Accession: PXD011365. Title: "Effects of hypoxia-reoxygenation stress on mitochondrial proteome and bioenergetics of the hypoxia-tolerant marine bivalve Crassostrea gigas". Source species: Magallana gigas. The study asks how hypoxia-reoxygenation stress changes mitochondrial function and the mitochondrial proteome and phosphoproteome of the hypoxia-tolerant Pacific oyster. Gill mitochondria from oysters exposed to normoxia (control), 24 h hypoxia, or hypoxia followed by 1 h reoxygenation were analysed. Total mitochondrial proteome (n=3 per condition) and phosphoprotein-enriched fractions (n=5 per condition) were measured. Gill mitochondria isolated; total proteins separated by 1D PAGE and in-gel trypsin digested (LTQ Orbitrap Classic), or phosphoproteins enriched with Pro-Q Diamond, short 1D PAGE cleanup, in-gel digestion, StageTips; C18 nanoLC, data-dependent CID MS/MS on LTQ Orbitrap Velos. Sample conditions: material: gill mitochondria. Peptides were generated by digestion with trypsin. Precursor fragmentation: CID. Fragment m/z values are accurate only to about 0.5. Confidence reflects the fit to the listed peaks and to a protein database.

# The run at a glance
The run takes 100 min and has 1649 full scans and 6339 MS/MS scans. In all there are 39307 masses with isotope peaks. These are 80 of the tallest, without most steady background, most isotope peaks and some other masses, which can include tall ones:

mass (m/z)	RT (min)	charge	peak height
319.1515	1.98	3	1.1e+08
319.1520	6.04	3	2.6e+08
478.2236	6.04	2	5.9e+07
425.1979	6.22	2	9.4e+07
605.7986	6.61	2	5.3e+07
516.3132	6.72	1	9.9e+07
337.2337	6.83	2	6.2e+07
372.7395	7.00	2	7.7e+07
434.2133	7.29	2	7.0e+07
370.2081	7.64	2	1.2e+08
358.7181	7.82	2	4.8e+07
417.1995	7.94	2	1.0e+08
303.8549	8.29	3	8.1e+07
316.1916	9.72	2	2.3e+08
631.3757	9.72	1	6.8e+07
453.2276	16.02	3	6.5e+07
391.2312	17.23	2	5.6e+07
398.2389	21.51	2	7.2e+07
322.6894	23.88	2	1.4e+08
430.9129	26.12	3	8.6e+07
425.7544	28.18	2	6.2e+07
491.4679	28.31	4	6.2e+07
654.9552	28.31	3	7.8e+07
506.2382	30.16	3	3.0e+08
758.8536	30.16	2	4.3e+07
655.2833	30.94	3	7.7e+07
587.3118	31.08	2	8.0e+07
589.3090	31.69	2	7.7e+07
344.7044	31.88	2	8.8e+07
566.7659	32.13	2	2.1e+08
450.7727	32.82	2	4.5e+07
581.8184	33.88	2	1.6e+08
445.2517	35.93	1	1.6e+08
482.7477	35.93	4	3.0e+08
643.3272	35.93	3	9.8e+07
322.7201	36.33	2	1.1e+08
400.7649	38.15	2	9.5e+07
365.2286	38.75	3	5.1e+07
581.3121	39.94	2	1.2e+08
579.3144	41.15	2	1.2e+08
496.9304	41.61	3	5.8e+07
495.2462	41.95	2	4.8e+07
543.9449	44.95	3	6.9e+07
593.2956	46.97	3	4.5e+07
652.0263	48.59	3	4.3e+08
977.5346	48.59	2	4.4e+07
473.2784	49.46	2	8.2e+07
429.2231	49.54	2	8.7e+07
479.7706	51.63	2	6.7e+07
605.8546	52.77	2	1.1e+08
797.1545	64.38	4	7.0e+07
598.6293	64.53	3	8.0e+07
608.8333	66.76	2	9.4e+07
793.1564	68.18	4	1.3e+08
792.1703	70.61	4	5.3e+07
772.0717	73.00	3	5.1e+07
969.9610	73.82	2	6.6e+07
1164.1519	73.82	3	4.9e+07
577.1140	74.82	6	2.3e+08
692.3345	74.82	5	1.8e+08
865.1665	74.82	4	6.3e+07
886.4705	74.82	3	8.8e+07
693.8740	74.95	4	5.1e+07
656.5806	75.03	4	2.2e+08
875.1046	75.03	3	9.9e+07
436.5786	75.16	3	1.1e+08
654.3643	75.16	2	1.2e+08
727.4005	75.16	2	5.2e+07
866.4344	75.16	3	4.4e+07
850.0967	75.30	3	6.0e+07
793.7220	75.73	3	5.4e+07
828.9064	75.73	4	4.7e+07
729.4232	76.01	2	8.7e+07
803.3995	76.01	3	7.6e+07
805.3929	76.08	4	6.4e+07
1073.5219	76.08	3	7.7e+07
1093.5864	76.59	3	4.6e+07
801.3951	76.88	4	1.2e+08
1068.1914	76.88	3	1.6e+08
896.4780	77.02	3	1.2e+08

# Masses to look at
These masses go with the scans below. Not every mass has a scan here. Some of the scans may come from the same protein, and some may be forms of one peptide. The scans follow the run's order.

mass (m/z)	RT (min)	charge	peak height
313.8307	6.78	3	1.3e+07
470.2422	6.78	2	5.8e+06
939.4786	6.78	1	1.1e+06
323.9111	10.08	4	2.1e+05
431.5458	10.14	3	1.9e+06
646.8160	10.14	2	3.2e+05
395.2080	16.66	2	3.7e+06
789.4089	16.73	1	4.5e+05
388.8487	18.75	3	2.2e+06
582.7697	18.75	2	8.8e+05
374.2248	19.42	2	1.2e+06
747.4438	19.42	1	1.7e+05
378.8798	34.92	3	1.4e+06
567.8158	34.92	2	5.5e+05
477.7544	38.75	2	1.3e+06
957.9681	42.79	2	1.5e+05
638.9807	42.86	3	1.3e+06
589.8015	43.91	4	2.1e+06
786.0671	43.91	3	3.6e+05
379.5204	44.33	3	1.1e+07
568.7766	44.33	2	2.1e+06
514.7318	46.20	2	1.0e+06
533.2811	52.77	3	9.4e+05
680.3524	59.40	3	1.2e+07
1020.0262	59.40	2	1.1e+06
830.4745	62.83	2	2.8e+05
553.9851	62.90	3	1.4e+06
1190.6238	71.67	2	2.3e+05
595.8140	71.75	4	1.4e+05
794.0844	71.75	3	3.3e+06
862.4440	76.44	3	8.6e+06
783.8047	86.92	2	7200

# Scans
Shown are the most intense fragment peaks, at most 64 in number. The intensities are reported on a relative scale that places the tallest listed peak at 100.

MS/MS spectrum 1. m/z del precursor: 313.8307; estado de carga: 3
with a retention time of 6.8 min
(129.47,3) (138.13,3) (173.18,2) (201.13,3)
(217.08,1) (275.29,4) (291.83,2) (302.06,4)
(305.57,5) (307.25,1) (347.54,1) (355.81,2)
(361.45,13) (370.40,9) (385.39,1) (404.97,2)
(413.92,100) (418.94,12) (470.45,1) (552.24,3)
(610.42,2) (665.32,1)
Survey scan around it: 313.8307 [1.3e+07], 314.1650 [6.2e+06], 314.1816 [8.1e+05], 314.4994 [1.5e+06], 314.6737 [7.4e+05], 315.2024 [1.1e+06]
Matched peaks: 138.13: y2++, 201.13: b2, 275.29: y2, 305.57: y5++, 361.45: y6-H2O++, 370.40: y6++, 404.97: y7-H2O++, 413.92: y7++, 610.42: y5, 665.32: b6
Ranking:
- ISEGYDKK - 0.99
Source protein: Deoxynucleoside kinase domain-containing protein (A0A8W8MEW5, Magallana gigas)

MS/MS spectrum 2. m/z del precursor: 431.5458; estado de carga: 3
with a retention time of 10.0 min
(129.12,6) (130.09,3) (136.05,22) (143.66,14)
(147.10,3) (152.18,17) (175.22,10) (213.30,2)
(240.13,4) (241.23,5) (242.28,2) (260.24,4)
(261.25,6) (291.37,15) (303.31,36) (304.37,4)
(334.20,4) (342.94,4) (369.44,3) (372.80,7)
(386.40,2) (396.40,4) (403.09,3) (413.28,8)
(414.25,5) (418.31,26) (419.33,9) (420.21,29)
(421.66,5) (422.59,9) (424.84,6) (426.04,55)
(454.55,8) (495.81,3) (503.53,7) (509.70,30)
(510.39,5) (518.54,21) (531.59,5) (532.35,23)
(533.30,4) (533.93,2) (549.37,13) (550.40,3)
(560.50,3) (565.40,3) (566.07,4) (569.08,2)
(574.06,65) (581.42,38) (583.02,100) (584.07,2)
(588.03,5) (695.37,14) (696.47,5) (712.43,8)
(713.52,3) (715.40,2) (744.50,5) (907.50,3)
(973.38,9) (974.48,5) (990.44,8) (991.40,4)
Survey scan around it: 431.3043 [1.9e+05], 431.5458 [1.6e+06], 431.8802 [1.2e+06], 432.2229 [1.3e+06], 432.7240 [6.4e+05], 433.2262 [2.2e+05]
Matched peaks: 136.05: immonium Y, 152.18: y2++, 175.22: y1, 241.23: b2-NH3, 291.37: y4++, 303.31: y2, 372.80: y5++, 386.40: b3, 418.31: y3, 419.33: y3 iso1, 454.55: y6++, 495.81: b7++, 518.54: y7++, 532.35: b4-NH3, 533.30: b4-NH3 iso1, 549.37: b4, 550.40: b4 iso1, 574.06: y8-H2O++, 581.42: y4, 583.02: y8++, 695.37: b5-NH3, 696.47: b5-NH3 iso1, 712.43: b5, 713.52: b5 iso1, 744.50: y5, 907.50: y6, 990.44: b7, 991.40: b7 iso1
Ranking:
- KEQYYYDKR - 0.99
Source protein: Deoxynucleoside kinase domain-containing protein (A0A8W8MEW5, Magallana gigas)

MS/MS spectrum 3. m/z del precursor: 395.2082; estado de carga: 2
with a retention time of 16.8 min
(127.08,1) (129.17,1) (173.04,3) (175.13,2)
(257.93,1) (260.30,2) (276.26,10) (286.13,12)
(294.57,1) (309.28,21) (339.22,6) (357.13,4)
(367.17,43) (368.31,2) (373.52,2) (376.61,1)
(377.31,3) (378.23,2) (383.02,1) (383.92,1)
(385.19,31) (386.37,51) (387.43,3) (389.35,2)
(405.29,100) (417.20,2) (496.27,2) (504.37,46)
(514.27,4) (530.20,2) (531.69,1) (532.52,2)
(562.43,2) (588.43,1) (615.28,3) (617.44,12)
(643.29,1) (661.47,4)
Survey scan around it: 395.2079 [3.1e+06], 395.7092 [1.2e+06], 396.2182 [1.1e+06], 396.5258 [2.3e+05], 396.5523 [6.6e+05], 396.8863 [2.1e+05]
Matched peaks: 173.04: b2, 175.13: y1, 276.26: y2, 286.13: b3, 309.28: y5++, 357.13: a4, 367.17: b4-H2O or y6++, 385.19: b4, 386.37: parent-H2O++, 405.29: y3, 504.37: y4, 514.27: b5, 615.28: b6, 617.44: y5
Ranking:
- GDLVETR - 0.99
Source protein: 60S acidic ribosomal protein P0 (CGI_10010682, K1QWX2, Magallana gigas)

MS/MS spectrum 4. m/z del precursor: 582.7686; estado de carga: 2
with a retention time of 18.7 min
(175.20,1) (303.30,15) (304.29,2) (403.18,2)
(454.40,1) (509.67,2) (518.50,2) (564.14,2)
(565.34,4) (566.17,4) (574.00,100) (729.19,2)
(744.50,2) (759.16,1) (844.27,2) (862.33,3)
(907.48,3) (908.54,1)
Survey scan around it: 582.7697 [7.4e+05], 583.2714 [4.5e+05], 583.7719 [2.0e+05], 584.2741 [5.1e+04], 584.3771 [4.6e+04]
Compared with scan 2, the neutral mass is about 128.09 Da lighter. The peaks in common include that scan's y1, y2, y5, y6 and y7++. Moved by the same mass: scan 2's b7 to 862.33 (b6 here).
Matched peaks: 175.20: y1, 303.30: y2, 403.18: b3-H2O, 518.50: y7++, 566.17: b4-H2O, 574.00: parent-H2O++, 744.50: y5, 862.33: b6, 907.48: y6, 908.54: y6 iso1
Ranking:
- EQYYYDKR - 0.95
Source protein: Deoxynucleoside kinase domain-containing protein (A0A8W8MEW5, Magallana gigas)

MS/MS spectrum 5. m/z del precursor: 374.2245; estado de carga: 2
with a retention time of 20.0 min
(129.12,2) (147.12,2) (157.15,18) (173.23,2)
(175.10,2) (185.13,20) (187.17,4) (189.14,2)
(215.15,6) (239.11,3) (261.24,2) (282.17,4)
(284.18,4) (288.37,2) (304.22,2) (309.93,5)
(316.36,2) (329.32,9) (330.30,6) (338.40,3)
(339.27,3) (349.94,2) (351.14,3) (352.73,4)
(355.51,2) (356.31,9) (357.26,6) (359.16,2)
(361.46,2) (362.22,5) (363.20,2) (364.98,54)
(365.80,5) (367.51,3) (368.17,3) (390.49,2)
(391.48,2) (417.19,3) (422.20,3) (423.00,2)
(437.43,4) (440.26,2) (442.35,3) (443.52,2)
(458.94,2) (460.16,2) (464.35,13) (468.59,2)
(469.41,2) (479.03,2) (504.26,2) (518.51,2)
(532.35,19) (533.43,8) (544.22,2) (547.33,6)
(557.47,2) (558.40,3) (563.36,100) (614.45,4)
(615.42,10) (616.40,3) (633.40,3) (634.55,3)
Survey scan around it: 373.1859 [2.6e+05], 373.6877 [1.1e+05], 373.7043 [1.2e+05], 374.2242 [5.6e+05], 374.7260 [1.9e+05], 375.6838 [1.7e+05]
Matched peaks: 129.12: y1-H2O, 157.15: a2, 185.13: b2, 187.17: y2-NH3, 284.18: b3, 351.14: y3, 364.98: parent-H2O++, 464.35: y4, 544.22: b5, 563.36: y5
Ranking:
- AIVLM(ox)GK - 0.99
Source protein: 60S acidic ribosomal protein P0 (CGI_10010682, K1QWX2, Magallana gigas)

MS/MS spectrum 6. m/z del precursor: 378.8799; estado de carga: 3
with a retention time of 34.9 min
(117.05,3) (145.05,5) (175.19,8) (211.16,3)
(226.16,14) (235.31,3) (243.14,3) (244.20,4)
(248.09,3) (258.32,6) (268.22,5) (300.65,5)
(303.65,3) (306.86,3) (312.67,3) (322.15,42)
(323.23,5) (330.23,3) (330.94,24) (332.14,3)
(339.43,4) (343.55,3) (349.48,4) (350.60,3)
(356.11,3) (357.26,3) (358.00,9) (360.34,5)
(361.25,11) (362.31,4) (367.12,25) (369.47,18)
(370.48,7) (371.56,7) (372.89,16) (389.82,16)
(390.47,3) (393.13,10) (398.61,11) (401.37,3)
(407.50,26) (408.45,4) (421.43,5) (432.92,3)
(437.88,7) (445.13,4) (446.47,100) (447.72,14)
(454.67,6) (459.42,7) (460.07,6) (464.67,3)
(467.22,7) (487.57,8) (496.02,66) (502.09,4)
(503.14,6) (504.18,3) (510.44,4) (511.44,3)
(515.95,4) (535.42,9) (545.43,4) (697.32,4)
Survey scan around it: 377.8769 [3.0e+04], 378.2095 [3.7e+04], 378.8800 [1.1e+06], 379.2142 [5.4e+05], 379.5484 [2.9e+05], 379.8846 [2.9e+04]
Matched peaks: 145.05: b2, 175.19: y1, 226.16: b3-H2O, 244.20: b3, 322.15: y2, 330.94: y8+++, 357.26: b4, 358.00: b7++, 372.89: parent-H2O+++, 389.82: y6++, 407.50: b8++, 421.43: y3, 446.47: y7++, 496.02: y8++, 535.42: y4
Ranking:
- GSVIDKNVFR - 0.99
Source protein: Mitochondria-eating protein (A0A8W8KW81, Magallana gigas)

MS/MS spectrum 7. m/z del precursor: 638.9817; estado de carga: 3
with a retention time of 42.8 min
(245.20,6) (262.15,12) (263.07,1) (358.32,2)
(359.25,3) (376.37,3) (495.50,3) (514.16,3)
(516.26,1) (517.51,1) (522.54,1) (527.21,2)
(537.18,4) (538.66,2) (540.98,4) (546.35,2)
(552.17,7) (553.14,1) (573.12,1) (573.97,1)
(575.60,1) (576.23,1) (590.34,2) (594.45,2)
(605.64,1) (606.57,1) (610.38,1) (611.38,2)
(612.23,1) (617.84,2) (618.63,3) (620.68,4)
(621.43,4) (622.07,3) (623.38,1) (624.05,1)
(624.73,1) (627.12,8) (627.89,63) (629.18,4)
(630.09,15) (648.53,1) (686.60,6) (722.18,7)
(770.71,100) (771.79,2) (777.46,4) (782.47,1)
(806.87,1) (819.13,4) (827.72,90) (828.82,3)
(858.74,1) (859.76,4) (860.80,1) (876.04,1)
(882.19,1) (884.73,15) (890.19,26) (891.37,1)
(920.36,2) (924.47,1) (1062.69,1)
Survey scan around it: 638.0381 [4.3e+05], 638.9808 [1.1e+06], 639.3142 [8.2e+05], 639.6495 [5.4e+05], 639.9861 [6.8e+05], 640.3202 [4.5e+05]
Matched peaks: 245.20: b2-NH3, 262.15: b2, 552.17: y15+++, 630.09: y11++, 686.60: y12++, 770.71: y14++, 827.72: y15++ or b15++, 884.73: y16++ or b16++
Ranking:
- FNNPAIADLSDENRPNK - 0.99
Source protein: Mitochondria-eating protein (A0A8W8KW81, Magallana gigas)

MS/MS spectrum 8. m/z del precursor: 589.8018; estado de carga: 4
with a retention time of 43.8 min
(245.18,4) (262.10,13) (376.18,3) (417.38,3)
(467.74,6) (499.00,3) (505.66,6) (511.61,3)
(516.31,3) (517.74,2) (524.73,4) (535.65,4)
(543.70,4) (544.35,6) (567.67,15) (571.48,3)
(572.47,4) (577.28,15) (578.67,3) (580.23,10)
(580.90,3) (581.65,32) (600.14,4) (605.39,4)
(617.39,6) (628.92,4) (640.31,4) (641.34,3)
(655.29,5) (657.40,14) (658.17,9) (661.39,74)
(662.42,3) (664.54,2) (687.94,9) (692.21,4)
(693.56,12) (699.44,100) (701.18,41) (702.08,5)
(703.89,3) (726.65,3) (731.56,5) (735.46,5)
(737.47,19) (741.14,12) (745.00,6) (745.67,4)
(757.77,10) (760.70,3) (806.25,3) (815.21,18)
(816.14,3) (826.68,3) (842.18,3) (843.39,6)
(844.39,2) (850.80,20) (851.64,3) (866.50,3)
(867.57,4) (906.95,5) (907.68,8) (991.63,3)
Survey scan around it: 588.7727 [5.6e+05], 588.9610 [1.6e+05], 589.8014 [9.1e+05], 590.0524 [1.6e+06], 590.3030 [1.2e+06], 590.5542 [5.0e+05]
Against scan 7, the neutral mass is about 441.25 Da heavier. The peaks in common include scan 7's b2. Shifted by that mass, divided by the ion's charge: that scan's y11++ to 850.80 (y15++ here), y15+++ to 699.44 (y19+++ here).
Matched peaks: 262.10: b2, 376.18: b3, 544.35: b5, 567.67: y15+++, 580.23: b11++, 657.40: b6 or y11++, 661.39: y18+++, 699.44: y19+++, 701.18: y12++, 737.47: y20+++ or b20+++, 757.77: y13++, 815.21: y14++, 843.39: b8, 844.39: b8 iso1, 850.80: y15++
Ranking:
- FNNPAIADLSDENRPNKLAEK - 0.99
Source protein: Mitochondria-eating protein (A0A8W8KW81, Magallana gigas)

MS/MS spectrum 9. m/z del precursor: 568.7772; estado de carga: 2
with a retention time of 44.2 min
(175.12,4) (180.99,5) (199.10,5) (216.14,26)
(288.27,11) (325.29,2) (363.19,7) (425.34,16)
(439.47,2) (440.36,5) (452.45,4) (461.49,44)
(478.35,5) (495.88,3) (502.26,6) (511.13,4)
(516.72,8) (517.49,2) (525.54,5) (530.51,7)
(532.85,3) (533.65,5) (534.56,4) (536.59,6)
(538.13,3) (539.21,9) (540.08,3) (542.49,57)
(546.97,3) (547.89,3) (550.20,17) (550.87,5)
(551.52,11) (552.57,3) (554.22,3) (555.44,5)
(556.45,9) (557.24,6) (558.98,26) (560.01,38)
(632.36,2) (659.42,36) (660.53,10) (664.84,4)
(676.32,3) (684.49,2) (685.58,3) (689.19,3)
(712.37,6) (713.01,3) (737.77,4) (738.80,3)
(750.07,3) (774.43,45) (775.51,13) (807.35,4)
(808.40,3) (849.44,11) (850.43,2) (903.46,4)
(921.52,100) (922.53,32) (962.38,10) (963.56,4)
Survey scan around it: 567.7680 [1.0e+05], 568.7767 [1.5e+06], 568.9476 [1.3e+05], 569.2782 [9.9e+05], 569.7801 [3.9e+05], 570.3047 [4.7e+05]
Matched peaks: 175.12: y1, 199.10: b2-NH3, 216.14: b2, 288.27: y2, 363.19: b3, 425.34: y3, 461.49: y7++, 478.35: b4, 555.44: y4-NH3, 560.01: parent-H2O++, 659.42: y5, 660.53: y5 iso1, 712.37: b6, 774.43: y6, 775.51: y6 iso1, 849.44: b7, 850.43: b7 iso1, 903.46: y7-H2O, 921.52: y7, 922.53: y7 iso1, 962.38: b8, 963.56: b8 iso1
Ranking:
- SQFDSFHLR - 0.99
Source protein: Deoxynucleoside kinase domain-containing protein (A0A8W8MEW5, Magallana gigas)

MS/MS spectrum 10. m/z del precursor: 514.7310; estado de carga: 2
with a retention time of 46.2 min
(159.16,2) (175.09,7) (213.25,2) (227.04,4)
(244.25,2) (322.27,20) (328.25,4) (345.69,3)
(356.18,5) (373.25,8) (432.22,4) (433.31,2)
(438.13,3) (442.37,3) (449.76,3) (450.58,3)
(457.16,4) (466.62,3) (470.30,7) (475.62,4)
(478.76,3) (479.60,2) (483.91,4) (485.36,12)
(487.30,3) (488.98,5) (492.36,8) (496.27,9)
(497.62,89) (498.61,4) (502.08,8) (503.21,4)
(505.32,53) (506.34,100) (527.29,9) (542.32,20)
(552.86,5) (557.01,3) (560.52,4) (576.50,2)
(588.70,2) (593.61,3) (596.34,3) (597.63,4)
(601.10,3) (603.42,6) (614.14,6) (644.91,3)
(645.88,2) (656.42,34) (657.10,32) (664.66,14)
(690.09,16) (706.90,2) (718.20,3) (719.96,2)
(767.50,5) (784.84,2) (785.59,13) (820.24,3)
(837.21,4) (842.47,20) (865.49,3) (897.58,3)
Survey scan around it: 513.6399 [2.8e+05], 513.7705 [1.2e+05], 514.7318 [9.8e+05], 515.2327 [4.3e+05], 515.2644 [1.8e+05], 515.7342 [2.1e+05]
Matched peaks: 244.25: b2, 322.27: y2, 373.25: b3, 470.30: b4-NH3, 485.36: y3, 487.30: b4, 505.32: parent-H2O++, 527.29: b5-NH3, 542.32: y4, 656.42: y5, 767.50: y6-H2O, 785.59: y6, 842.47: y7
Ranking:
- WGENGYFR - 0.99
Source protein: Cathepsin F (A0A8W8JWD2, Magallana gigas)

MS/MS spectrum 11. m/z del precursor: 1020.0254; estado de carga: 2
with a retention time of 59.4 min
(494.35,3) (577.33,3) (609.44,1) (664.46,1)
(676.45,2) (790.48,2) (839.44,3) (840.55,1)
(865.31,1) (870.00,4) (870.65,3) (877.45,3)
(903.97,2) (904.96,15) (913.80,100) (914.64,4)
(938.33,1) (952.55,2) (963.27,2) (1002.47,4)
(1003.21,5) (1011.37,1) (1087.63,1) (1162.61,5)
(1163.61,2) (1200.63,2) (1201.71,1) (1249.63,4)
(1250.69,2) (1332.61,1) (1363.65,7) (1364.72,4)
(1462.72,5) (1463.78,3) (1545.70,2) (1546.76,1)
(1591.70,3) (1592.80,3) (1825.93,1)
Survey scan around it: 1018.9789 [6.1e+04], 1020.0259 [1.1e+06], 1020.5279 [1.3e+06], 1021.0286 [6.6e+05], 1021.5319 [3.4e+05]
Matched peaks: 494.35: y4, 577.33: b5, 676.45: b6, 839.44: y7, 840.55: y7 iso1, 877.45: b8, 904.96: y16-H2O++ or y16-NH3++, 913.80: y16++, 952.55: y8, 1087.63: b10, 1162.61: y10, 1163.61: y10 iso1, 1200.63: b11, 1201.71: b11 iso1, 1249.63: y11, 1250.69: y11 iso1, 1363.65: y12, 1364.72: y12 iso1, 1462.72: y13, 1463.78: y13 iso1, 1545.70: b14, 1546.76: b14 iso1, 1591.70: y14, 1592.80: y14 iso1
Ranking:
- NVPHEVNSPILTEDFLSK - 0.99
Source protein: Deoxynucleoside kinase domain-containing protein (A0A8W8MEW5, Magallana gigas)

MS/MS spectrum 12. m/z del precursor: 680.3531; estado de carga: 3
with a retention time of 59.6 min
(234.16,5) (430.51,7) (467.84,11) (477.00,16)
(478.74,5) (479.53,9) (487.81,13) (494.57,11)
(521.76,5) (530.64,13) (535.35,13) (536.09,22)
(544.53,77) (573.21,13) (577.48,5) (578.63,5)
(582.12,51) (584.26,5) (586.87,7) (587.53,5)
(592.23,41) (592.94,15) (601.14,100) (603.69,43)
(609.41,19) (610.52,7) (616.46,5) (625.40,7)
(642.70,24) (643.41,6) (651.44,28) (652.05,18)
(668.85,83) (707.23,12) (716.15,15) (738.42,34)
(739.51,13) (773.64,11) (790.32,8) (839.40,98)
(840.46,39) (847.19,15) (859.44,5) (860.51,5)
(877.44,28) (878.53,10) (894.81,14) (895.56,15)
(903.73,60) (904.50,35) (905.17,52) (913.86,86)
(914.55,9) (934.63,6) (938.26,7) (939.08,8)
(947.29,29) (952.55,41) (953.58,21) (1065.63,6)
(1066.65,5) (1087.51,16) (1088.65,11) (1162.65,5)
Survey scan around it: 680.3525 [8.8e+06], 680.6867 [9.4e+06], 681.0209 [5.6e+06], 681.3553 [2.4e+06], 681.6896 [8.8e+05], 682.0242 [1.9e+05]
Same neutral mass as scan 11, in a different charge state and at about the same time. The peaks in common include scan 11's b8, b10, y7, y8, y10 and y16++.
Matched peaks: 234.16: y2, 477.00: y8++, 478.74: b9-H2O++, 487.81: b9++, 535.35: b10-H2O++, 544.53: b10++, 582.12: y10++, 601.14: b11++, 609.41: y5, 610.52: y5 iso1, 616.46: y11-H2O++, 625.40: y11++, 642.70: y17+++ or b12-H2O++, 651.44: b12++, 716.15: b13++, 738.42: y6, 739.51: y6 iso1, 773.64: b14++, 790.32: b7, 839.40: y7, 840.46: y7 iso1, 847.19: b15++, 859.44: b8-H2O, 877.44: b8, 878.53: b8 iso1, 903.73: b16++, 913.86: y16++, 947.29: b17++, 952.55: y8, 953.58: y8 iso1, 1065.63: y9, 1087.51: b10, 1088.65: b10 iso1, 1162.65: y10
Ranking:
- NVPHEVNSPILTEDFLSK - 0.99
Source protein: Deoxynucleoside kinase domain-containing protein (A0A8W8MEW5, Magallana gigas)

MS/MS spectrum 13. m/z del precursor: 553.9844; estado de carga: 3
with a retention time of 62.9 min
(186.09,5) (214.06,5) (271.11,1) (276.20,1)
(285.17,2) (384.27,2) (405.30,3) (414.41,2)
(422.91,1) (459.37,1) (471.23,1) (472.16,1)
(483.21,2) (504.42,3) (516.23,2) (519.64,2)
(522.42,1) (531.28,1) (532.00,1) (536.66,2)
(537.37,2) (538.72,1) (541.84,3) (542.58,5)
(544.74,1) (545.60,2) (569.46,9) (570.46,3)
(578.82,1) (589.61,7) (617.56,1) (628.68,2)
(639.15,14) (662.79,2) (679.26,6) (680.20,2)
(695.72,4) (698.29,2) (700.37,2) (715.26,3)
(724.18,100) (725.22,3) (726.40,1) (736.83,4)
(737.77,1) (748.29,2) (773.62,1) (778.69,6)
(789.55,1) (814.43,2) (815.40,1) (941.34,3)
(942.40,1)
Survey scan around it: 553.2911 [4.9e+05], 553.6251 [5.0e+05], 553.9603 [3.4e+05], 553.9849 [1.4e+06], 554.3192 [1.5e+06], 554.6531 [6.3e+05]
Matched peaks: 186.09: a2, 214.06: b2, 384.27: b4, 405.30: y3, 504.42: y4, 589.61: y10++, 628.68: b12++, 639.15: y11++, 695.72: y12++, 724.18: y13++
Ranking:
- NVGLVFLKGDLVETR - 0.99
Source protein: 60S acidic ribosomal protein P0 (CGI_10010682, K1QWX2, Magallana gigas)

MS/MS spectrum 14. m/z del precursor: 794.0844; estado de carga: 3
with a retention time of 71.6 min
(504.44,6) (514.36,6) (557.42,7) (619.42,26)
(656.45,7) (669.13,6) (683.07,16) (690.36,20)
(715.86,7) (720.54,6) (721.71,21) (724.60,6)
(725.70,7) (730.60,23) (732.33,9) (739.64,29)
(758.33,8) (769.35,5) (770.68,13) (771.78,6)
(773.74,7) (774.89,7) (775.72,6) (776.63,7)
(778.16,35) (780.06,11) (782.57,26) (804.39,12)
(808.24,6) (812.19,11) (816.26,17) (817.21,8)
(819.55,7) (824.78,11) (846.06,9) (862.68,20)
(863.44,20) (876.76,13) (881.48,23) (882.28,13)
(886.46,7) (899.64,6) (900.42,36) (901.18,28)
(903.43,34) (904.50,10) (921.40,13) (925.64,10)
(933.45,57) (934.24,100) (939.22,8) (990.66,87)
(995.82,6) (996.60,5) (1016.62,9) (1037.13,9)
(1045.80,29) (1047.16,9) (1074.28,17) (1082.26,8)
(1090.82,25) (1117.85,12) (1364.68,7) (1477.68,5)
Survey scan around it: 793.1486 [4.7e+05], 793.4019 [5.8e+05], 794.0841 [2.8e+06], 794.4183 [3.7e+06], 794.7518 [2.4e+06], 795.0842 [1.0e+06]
Matched peaks: 504.44: y5, 514.36: b5, 619.42: y6, 683.07: b12++, 690.36: y7, 730.60: y14++ or b13-H2O++, 739.64: b13++, 758.33: b7, 780.06: b14-H2O++, 804.39: y8, 812.19: y15++, 846.06: b15++, 876.76: y16++, 881.48: b16++, 886.46: y9-NH3, 903.43: y9, 904.50: y9 iso1, 921.40: b8, 934.24: y17++, 939.22: b17++, 990.66: y18++, 1016.62: y10, 1045.80: b19++, 1047.16: y19++, 1074.28: b20++, 1090.82: y20++, 1117.85: b21++, 1364.68: b12, 1477.68: b13
Ranking:
- ISSLLDEYPKAFIVNADNVGSK - 0.99
Source protein: 60S acidic ribosomal protein P0 (CGI_10010682, K1QWX2, Magallana gigas)

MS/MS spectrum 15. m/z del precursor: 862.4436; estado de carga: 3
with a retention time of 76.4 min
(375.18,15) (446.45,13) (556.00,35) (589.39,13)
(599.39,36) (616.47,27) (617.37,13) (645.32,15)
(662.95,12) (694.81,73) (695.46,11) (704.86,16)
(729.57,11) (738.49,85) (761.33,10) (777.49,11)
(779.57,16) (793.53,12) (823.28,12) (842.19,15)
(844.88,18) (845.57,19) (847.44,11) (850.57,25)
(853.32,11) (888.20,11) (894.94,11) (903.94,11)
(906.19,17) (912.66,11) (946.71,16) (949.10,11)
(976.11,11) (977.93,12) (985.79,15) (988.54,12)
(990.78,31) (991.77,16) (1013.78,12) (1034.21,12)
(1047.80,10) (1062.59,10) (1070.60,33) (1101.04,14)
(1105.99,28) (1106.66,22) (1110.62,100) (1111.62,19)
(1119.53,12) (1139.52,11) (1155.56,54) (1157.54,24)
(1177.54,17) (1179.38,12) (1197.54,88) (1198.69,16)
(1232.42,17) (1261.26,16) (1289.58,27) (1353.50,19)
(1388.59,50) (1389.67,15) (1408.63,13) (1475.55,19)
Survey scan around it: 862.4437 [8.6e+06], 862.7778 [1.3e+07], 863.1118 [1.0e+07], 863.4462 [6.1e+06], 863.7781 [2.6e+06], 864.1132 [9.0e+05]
Matched peaks: 375.18: y3, 556.00: y10++, 599.39: y11++, 616.47: y6, 617.37: y6 iso1, 645.32: b13++, 694.81: b14++, 738.49: b15++, 761.33: b8, 779.57: y7, 894.94: b18-H2O++, 903.94: b18++ or y17-H2O++, 985.79: b19++, 988.54: b10, 1070.60: b21++, 1105.99: b22++, 1110.62: y10, 1111.62: y10 iso1, 1119.53: b11, 1155.56: b23++, 1197.54: y11, 1198.69: y11 iso1, 1232.42: b12, 1289.58: b13, 1353.50: y13, 1388.59: b14, 1389.67: b14 iso1, 1475.55: b15
Ranking:
- VGSSESTLLNMLGVSPFSYGLAVEK - 0.99
Source protein: 60S acidic ribosomal protein P0 (CGI_10010682, K1QWX2, Magallana gigas)

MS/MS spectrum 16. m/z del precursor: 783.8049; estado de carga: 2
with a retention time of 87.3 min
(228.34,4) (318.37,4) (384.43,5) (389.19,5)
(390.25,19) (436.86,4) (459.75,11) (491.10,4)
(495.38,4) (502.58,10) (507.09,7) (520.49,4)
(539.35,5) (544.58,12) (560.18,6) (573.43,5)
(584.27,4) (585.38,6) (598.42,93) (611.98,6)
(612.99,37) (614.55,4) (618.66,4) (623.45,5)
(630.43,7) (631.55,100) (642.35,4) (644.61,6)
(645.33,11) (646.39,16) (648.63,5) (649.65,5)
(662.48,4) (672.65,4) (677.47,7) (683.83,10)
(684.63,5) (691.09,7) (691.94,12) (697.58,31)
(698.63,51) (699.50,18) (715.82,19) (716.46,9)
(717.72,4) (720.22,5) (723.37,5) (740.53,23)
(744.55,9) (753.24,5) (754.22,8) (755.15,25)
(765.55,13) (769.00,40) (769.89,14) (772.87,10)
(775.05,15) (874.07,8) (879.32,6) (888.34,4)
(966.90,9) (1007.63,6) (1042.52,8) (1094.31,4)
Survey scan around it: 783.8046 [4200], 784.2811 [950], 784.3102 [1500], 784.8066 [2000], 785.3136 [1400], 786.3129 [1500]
Matched peaks: no ion series assigned
Ranking: unknown

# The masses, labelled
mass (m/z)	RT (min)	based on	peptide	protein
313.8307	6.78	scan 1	ISEGYDKK	Deoxynucleoside kinase domain-containing protein (A0A8W8MEW5)
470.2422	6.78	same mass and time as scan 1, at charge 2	ISEGYDKK	Deoxynucleoside kinase domain-containing protein (A0A8W8MEW5)
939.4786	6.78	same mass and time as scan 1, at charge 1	ISEGYDKK	Deoxynucleoside kinase domain-containing protein (A0A8W8MEW5)
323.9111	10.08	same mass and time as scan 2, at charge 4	KEQYYYDKR	Deoxynucleoside kinase domain-containing protein (A0A8W8MEW5)
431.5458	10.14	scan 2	KEQYYYDKR	Deoxynucleoside kinase domain-containing protein (A0A8W8MEW5)
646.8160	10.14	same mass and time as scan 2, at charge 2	KEQYYYDKR	Deoxynucleoside kinase domain-containing protein (A0A8W8MEW5)
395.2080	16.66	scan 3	GDLVETR	60S acidic ribosomal protein P0 (K1QWX2)
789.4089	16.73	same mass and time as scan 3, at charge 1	GDLVETR	60S acidic ribosomal protein P0 (K1QWX2)
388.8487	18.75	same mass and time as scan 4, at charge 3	EQYYYDKR	Deoxynucleoside kinase domain-containing protein (A0A8W8MEW5)
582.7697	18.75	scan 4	EQYYYDKR	Deoxynucleoside kinase domain-containing protein (A0A8W8MEW5)
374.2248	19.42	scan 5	AIVLM(ox)GK	60S acidic ribosomal protein P0 (K1QWX2)
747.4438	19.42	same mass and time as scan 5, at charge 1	AIVLM(ox)GK	60S acidic ribosomal protein P0 (K1QWX2)
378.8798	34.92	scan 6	GSVIDKNVFR	Mitochondria-eating protein (A0A8W8KW81)
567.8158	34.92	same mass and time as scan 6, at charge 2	GSVIDKNVFR	Mitochondria-eating protein (A0A8W8KW81)
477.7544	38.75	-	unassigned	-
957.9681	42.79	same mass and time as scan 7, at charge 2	FNNPAIADLSDENRPNK	Mitochondria-eating protein (A0A8W8KW81)
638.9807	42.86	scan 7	FNNPAIADLSDENRPNK	Mitochondria-eating protein (A0A8W8KW81)
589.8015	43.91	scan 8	FNNPAIADLSDENRPNKLAEK	Mitochondria-eating protein (A0A8W8KW81)
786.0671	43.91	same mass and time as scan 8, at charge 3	FNNPAIADLSDENRPNKLAEK	Mitochondria-eating protein (A0A8W8KW81)
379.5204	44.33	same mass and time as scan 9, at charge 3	SQFDSFHLR	Deoxynucleoside kinase domain-containing protein (A0A8W8MEW5)
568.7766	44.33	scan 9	SQFDSFHLR	Deoxynucleoside kinase domain-containing protein (A0A8W8MEW5)
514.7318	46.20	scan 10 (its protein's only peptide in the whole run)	WGENGYFR	Cathepsin F (A0A8W8JWD2) (rests on one peptide)
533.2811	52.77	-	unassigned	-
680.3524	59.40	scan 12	NVPHEVNSPILTEDFLSK	Deoxynucleoside kinase domain-containing protein (A0A8W8MEW5)
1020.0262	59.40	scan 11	NVPHEVNSPILTEDFLSK	Deoxynucleoside kinase domain-containing protein (A0A8W8MEW5)
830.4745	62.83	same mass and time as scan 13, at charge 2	NVGLVFLKGDLVETR	60S acidic ribosomal protein P0 (K1QWX2)
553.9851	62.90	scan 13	NVGLVFLKGDLVETR	60S acidic ribosomal protein P0 (K1QWX2)
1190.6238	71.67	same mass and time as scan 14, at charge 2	ISSLLDEYPKAFIVNADNVGSK	60S acidic ribosomal protein P0 (K1QWX2)
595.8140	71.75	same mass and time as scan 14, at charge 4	ISSLLDEYPKAFIVNADNVGSK	60S acidic ribosomal protein P0 (K1QWX2)
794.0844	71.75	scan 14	ISSLLDEYPKAFIVNADNVGSK	60S acidic ribosomal protein P0 (K1QWX2)
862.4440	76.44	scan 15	VGSSESTLLNMLGVSPFSYGLAVEK	60S acidic ribosomal protein P0 (K1QWX2)
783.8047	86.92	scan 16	unassigned	-

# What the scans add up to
- Scans 1, 2, 4, 9, 11 and 12: 5 peptides of Deoxynucleoside kinase domain-containing protein (A0A8W8MEW5, Magallana gigas). These scans cover residues 155-163, 246-271 and 375-383 of its 401 residues.
- Scans 3, 5, 13, 14 and 15: 5 peptides of 60S acidic ribosomal protein P0 (CGI_10010682, K1QWX2, Magallana gigas). These scans cover residues 17-38, 51-57, 85-99 and 167-191 of its 314 residues.
- Scans 6, 7 and 8: 3 peptides of Mitochondria-eating protein (A0A8W8KW81, Magallana gigas). These scans cover residues 547-567 and 708-717 of its 751 residues.